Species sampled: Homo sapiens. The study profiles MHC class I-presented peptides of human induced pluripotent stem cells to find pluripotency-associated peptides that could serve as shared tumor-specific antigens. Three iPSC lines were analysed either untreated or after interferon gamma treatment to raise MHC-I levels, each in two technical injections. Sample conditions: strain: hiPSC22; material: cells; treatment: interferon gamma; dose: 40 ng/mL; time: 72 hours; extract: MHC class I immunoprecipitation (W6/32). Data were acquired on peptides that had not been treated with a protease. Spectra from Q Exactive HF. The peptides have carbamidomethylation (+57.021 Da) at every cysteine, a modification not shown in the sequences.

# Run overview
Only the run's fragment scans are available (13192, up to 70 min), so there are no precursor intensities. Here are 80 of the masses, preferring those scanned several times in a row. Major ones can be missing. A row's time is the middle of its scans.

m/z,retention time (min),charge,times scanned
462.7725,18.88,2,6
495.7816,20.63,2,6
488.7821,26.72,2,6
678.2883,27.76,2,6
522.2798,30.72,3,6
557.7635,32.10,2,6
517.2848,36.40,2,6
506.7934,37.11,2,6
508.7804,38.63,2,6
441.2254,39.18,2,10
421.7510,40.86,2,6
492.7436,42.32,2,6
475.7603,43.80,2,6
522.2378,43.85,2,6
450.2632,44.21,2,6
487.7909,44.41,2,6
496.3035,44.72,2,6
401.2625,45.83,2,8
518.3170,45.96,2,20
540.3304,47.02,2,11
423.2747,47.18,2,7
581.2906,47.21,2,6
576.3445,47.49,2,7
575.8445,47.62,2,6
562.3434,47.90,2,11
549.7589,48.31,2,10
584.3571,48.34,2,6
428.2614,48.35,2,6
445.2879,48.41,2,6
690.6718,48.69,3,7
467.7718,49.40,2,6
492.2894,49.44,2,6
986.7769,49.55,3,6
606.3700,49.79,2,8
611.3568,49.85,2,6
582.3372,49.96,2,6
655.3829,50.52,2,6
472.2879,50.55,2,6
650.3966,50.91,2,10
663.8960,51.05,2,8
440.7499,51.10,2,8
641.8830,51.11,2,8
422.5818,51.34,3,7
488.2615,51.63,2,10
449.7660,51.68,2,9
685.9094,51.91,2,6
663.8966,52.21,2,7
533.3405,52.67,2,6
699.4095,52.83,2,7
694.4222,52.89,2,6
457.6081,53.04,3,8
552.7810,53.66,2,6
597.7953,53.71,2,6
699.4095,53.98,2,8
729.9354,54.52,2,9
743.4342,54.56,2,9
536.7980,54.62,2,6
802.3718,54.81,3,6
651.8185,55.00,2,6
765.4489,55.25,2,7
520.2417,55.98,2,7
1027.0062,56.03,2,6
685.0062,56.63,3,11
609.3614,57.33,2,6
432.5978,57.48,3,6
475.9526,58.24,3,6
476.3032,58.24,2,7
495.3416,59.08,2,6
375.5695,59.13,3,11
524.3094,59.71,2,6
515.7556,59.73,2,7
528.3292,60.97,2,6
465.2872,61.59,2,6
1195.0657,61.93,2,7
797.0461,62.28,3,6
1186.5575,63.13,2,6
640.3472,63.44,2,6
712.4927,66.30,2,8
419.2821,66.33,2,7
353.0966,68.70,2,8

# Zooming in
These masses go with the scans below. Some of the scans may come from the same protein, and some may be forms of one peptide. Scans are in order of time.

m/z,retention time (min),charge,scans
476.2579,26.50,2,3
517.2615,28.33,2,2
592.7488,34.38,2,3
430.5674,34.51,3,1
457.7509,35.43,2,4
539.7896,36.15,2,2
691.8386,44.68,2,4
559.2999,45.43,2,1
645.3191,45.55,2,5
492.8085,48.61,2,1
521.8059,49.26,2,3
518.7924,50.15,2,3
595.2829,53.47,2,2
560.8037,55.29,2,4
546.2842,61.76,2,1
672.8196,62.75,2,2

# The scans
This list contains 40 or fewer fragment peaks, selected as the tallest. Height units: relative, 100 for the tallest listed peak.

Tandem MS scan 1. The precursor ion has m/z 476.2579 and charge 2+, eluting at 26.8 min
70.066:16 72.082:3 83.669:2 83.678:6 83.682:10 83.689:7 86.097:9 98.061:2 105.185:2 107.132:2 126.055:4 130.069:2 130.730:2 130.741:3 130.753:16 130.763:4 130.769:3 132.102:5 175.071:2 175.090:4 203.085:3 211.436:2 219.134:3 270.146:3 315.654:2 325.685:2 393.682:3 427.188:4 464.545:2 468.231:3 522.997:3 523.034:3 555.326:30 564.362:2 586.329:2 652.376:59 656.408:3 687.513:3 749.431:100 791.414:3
Possible peptides:
1) MAPPAHKSI - 0.99
Protein: Protein TASOR 2 (TASOR2, Q5VWN6)
Identified fragments: 132.102 y1; 219.134 y2; 555.326 y5; 652.376 y6; 749.431 y7; 203.085 b2; 468.231 b5; 175.090 a2; 70.066 P immonium; 86.097 L/I immonium

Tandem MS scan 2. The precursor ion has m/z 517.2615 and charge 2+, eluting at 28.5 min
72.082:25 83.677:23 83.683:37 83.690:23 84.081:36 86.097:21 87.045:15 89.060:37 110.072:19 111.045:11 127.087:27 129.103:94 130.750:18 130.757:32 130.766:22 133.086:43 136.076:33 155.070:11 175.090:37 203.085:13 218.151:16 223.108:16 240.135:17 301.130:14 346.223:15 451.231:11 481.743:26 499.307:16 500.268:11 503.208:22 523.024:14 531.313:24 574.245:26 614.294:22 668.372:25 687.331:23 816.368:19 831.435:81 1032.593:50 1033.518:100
Possible peptides:
1) AMYHALEKA - 0.99
Protein: DNA (cytosine-5)-methyltransferase 3B (DNMT3B, Q9UBC3)
Identified fragments: 218.151 y2; 531.313 y5; 668.372 y6; 831.435 y7; 481.743 y8++; 203.085 b2; 503.208 b4; 574.245 b5; 687.331 b6; 816.368 b7; 175.090 a2; 1033.518 precursor; 451.231 internal HALE; 84.081 K-NH3 immonium; 86.097 L/I immonium; 110.072 H immonium; 136.076 Y immonium

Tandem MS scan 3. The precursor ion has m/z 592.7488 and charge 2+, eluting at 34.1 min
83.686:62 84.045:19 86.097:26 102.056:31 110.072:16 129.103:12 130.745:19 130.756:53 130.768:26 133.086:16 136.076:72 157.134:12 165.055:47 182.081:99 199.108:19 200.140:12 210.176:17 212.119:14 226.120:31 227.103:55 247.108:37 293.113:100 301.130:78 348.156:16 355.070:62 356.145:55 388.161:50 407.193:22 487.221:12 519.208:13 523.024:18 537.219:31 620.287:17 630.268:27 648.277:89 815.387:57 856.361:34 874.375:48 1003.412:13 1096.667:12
Possible peptides:
1) YHSPYPEEY - 0.99
Protein: Histone acetyltransferase KAT7 (KAT7, O95251)
Identified fragments: 182.081 y1; 537.219 y4; 301.130 b2; 388.161 b3; 648.277 b5; 874.375 b7; 1003.412 b8; 293.113 y2-H2O; 519.208 y4-H2O; 630.268 b5-H2O; 856.361 b7-H2O; 620.287 a5; 199.108 internal PE-CO; 227.103 internal PE; 348.156 internal SPY; 356.145 internal PEE; 487.221 internal PYPE; 84.045 E-H2O immonium; 102.056 E immonium; 110.072 H immonium; 136.076 Y immonium

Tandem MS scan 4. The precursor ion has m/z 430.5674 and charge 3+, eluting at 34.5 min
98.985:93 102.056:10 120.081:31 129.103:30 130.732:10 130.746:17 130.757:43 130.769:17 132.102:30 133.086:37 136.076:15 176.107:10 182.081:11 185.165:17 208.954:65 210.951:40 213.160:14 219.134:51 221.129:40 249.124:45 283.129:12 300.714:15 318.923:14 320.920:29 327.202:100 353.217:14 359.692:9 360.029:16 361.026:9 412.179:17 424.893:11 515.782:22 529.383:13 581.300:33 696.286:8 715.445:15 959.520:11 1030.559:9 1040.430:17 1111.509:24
Possible peptides:
1) KMADEDALRKI - 0.99
Protein: E3 ubiquitin-protein ligase BRE1A (RNF20, Q5VTR2)
Identified fragments: 132.102 y1; 529.383 y4; 300.714 y5++; 715.445 y6; 959.520 y8; 1030.559 y9; 515.782 y9++; 581.300 y10++; 424.893 precursor-NH3+++; 102.056 E immonium

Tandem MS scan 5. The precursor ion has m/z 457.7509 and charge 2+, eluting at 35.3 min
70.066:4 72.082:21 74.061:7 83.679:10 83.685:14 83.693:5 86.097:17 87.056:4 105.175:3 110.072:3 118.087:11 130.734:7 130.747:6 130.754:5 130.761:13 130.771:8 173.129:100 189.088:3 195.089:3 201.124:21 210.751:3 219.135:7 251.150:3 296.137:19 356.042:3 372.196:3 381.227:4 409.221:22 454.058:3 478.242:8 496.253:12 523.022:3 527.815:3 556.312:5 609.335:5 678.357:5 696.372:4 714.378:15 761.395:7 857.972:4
Possible peptides:
1) SLTGHISTV - 0.99
Protein: Pleiotropic regulator 1 (PLRG1, O43660)
Identified fragments: 118.087 y1; 219.135 y2; 556.312 y5; 714.378 y7; 201.124 b2; 496.253 b5; 609.335 b6; 696.372 b7; 478.242 b5-H2O; 678.357 b7-H2O; 173.129 a2; 189.088 internal ST; 195.089 internal GH; 251.150 internal HI; 296.137 internal TGH; 409.221 internal LTGH; 72.082 V immonium; 74.061 T immonium; 86.097 L/I immonium; 110.072 H immonium

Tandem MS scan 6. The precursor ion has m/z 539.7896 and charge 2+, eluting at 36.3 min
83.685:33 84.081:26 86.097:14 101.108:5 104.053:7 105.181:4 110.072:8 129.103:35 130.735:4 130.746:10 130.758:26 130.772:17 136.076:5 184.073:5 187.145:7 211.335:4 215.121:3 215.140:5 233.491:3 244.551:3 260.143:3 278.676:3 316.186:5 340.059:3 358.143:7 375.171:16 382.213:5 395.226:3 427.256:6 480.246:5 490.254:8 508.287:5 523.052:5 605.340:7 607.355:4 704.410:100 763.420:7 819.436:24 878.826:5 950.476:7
Possible peptides:
1) KMDPVAYRV - 0.99
Protein: Glutamine--tRNA ligase (QARS1, P47897)
Identified fragments: 508.287 y4; 607.355 y5; 704.410 y6; 819.436 y7; 950.476 y8; 260.143 b2; 375.171 b3; 358.143 b3-NH3; 101.108 a1; 84.081 K-NH3 immonium; 104.053 M immonium; 136.076 Y immonium

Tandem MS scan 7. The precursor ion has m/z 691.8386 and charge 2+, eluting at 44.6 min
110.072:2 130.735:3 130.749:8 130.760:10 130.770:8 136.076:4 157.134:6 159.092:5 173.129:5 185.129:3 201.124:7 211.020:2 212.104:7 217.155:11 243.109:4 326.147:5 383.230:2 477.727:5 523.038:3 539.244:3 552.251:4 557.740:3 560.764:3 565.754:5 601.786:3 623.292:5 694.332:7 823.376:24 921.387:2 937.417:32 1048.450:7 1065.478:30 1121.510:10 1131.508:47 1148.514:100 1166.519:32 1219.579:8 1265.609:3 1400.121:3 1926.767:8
Possible peptides:
1) ALWHDAENQTVV - 0.99
Protein: Nuclear pore complex protein Nup160 (NUP160, Q12769)
Identified fragments: 217.155 y2; 185.129 b2; 623.292 b5; 694.332 b6; 823.376 b7; 937.417 b8; 1065.478 b9; 1166.519 b10; 1048.450 b9-NH3; 1148.514 b10-H2O; 157.134 a2; 173.129 internal TV-CO; 201.124 internal TV; 243.109 internal NQ; 110.072 H immonium; 159.092 W immonium

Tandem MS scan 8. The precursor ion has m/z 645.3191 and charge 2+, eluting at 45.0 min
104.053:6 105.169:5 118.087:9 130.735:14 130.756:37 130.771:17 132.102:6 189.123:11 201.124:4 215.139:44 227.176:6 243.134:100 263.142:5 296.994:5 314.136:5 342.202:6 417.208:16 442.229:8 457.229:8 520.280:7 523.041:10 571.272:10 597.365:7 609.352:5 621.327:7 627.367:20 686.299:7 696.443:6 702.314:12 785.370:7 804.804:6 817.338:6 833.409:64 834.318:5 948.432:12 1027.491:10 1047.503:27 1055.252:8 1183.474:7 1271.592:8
Possible peptides:
1) IEVDPDTKEML - 0.99
Protein: Small ribosomal subunit protein eS17 (RPS17, P08708)
Identified fragments: 132.102 y1; 263.142 y2; 520.280 y4; 621.327 y5; 833.409 y7; 417.208 y7++; 948.432 y8; 1047.503 y9; 243.134 b2; 342.202 b3; 457.229 b4; 1027.491 b9; 215.139 a2; 314.136 internal PDT; 442.229 internal PDTK; 571.272 internal PDTKE; 702.314 internal PDTKEM; 104.053 M immonium

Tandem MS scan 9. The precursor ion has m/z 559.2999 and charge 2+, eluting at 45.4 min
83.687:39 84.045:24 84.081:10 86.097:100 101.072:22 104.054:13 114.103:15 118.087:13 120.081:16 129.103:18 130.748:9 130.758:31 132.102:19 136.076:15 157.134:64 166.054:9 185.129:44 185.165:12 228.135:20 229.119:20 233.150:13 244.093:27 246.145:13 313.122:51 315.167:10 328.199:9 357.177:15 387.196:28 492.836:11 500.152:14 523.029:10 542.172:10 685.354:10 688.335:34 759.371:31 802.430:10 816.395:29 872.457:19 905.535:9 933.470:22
Possible peptides:
1) ALMEKDALQV - 0.99
Protein: Ras-related protein Rab-34 (RAB34, Q9BZG1)
Identified fragments: 118.087 y1; 246.145 y2; 802.430 y7; 933.470 y8; 185.129 b2; 688.335 b6; 759.371 b7; 872.457 b8; 228.135 y2-H2O; 229.119 y2-NH3; 157.134 a2; 315.167 internal KDA; 84.045 E-H2O immonium; 84.081 K-NH3 immonium; 86.097 L/I immonium; 101.072 Q immonium; 104.054 M immonium

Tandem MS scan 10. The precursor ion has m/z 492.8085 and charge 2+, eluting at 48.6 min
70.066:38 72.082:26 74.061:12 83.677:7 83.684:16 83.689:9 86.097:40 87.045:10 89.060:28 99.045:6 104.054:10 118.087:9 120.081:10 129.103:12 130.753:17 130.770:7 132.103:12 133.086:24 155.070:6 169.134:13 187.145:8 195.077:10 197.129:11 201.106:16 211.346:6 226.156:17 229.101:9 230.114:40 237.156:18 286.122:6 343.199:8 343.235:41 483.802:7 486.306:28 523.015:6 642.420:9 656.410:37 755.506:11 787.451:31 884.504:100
Possible peptides:
1) TQILSVPKV - 0.95
Protein: Lamina-associated polypeptide 2, isoform alpha (TMPO, P42166)
Identified fragments: 118.087 y1; 343.235 y3; 642.420 y6; 755.506 y7; 230.114 b2; 343.199 b3; 74.061 a1; 483.802 precursor-H2O++; 70.066 P immonium; 72.082 V immonium; 86.097 L/I immonium
Looks chimeric with: VPMGIPRTL [z=2] - 132.103 y1; 197.129 b2; 486.306 y4; 656.410 y6; 787.451 y7; 884.504 y8

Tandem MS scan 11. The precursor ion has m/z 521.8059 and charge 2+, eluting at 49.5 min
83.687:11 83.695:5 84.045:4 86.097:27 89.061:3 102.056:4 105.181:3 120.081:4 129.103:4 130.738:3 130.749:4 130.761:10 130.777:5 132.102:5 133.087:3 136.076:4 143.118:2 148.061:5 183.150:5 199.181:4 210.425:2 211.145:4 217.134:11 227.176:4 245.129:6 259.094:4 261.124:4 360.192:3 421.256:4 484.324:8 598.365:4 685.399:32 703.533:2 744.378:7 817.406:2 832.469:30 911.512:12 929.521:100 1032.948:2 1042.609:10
Possible peptides:
1) IPFSNPRVL - 0.99
Protein: NACHT, LRR and PYD domains-containing protein 2 (NLRP2, Q9NX02)
Identified fragments: 132.102 y1; 484.324 y4; 598.365 y5; 685.399 y6; 832.469 y7; 929.521 y8; 211.145 b2; 911.512 b8; 183.150 a2; 1042.609 precursor; 217.134 internal PF-CO; 245.129 internal PF; 86.097 L/I immonium; 120.081 F immonium

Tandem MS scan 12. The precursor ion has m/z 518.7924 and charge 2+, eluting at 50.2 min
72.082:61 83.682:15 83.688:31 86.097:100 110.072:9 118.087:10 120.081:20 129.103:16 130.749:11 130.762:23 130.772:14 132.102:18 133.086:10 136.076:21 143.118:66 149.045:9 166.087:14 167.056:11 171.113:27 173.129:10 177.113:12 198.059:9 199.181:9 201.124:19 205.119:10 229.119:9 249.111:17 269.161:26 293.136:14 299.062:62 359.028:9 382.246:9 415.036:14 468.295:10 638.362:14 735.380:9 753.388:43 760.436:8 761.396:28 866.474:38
Possible peptides:
1) AVLDQQIHL - 0.99
Protein: Tubulin epsilon and delta complex protein 2 (TEDC2, Q7L2K0)
Identified fragments: 132.102 y1; 269.161 y2; 382.246 y3; 638.362 y5; 753.388 y6; 866.474 y7; 171.113 b2; 735.380 y6-H2O; 143.118 a2; 201.124 internal LD-CO; 229.119 internal LD; 72.082 V immonium; 86.097 L/I immonium; 110.072 H immonium

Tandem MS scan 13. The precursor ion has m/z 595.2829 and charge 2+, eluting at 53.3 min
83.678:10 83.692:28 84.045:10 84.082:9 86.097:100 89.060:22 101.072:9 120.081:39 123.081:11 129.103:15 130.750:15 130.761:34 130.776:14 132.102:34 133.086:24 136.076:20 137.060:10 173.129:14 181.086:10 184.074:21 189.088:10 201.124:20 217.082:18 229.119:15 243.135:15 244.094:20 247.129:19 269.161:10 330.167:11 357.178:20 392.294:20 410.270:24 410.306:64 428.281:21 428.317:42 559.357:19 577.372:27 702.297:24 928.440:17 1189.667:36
Possible peptides:
1) SEIEQDIQDL - 0.99
Protein: Ubiquitin carboxyl-terminal hydrolase 28 (USP28, Q96RU2)
Identified fragments: 132.102 y1; 247.129 y2; 217.082 b2; 330.167 b3; 702.297 b6; 229.119 y2-H2O; 357.178 y3-H2O; 189.088 a2; 84.045 E-H2O immonium; 86.097 L/I immonium; 101.072 Q immonium

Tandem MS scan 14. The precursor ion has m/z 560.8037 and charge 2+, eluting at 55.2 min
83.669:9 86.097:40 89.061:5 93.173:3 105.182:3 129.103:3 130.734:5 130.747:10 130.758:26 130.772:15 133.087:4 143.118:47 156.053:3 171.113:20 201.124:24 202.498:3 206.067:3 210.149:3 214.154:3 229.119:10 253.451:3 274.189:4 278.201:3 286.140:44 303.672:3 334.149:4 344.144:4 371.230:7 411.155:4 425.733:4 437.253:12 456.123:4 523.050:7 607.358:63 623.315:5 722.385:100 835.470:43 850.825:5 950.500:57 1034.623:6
Possible peptides:
1) GLDIDGIYRV - 0.99
Protein: Rho GTPase-activating protein 12 (ARHGAP12, Q8IWW6)
Identified fragments: 274.189 y2; 437.253 y3; 607.358 y5; 722.385 y6; 835.470 y7; 950.500 y8; 171.113 b2; 286.140 b3; 143.118 a2; 201.124 internal LD-CO; 229.119 internal LD; 344.144 internal DID; 86.097 L/I immonium

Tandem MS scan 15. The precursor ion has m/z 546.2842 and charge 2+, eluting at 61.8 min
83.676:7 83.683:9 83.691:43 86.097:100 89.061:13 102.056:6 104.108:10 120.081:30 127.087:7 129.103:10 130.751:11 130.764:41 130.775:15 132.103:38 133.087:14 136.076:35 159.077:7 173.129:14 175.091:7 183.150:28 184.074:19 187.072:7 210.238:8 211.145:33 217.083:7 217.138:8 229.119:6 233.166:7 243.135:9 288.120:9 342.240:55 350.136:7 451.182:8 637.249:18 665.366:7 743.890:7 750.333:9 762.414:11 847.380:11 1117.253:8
Possible peptides:
1) GEYSEAIPIL - 0.90
Protein: Peptidyl-prolyl cis-trans isomerase FKBP8 (FKBP8, Q14318)
Identified fragments: 132.103 y1; 342.240 y3; 187.072 b2; 350.136 b3; 637.249 b6; 750.333 b7; 847.380 b8; 159.077 a2; 183.150 internal IP-CO; 211.145 internal IP; 217.083 internal SE; 288.120 internal SEA; 451.182 internal YSEA; 86.097 L/I immonium; 102.056 E immonium; 136.076 Y immonium

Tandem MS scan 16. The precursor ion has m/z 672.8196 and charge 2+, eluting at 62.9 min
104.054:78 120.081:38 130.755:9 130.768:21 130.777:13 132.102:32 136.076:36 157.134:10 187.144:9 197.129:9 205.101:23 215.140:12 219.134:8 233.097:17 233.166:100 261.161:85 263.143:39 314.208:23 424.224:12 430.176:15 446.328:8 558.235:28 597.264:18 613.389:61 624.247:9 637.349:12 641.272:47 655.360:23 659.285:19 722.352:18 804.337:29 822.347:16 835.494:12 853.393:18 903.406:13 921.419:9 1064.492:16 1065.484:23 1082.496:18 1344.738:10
Possible peptides:
1) FIYPSNMQTML - 0.99
Protein: FMR1-interacting protein NUFIP2 (NUFIP2, Q7Z417)
Identified fragments: 132.102 y1; 263.143 y2; 921.419 y8; 261.161 b2; 424.224 b3; 722.352 b6; 853.393 b7; 1082.496 b9; 903.406 y8-H2O; 1064.492 b9-H2O; 233.166 a2; 205.101 internal TM-CO; 233.097 internal TM; 430.176 internal PSNM; 558.235 internal PSNMQ; 659.285 internal PSNMQT; 104.054 M immonium; 120.081 F immonium; 136.076 Y immonium

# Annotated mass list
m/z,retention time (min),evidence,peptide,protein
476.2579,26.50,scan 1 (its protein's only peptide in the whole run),MAPPAHKSI,TASOR2 (rests on one peptide)
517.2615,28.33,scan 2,AMYHALEKA,DNMT3B
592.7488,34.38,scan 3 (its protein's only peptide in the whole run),YHSPYPEEY,KAT7 (rests on one peptide)
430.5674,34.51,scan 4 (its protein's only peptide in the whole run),KMADEDALRKI,RNF20 (rests on one peptide)
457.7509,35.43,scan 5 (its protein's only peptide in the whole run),SLTGHISTV,PLRG1 (rests on one peptide)
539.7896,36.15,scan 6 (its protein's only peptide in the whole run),KMDPVAYRV,QARS1 (rests on one peptide)
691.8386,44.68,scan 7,ALWHDAENQTVV,NUP160
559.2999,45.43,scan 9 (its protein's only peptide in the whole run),ALMEKDALQV,RAB34 (rests on one peptide)
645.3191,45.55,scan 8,IEVDPDTKEML,RPS17
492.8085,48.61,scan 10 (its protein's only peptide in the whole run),TQILSVPKV,TMPO (rests on one peptide)
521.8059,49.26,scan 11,IPFSNPRVL,NLRP2
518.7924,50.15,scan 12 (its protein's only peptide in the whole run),AVLDQQIHL,TEDC2 (rests on one peptide)
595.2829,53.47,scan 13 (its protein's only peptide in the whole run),SEIEQDIQDL,USP28 (rests on one peptide)
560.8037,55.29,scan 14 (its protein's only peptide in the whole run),GLDIDGIYRV,ARHGAP12 (rests on one peptide)
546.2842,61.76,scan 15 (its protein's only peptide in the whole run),GEYSEAIPIL,FKBP8 (rests on one peptide)
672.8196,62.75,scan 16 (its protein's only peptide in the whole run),FIYPSNMQTML,NUFIP2 (rests on one peptide)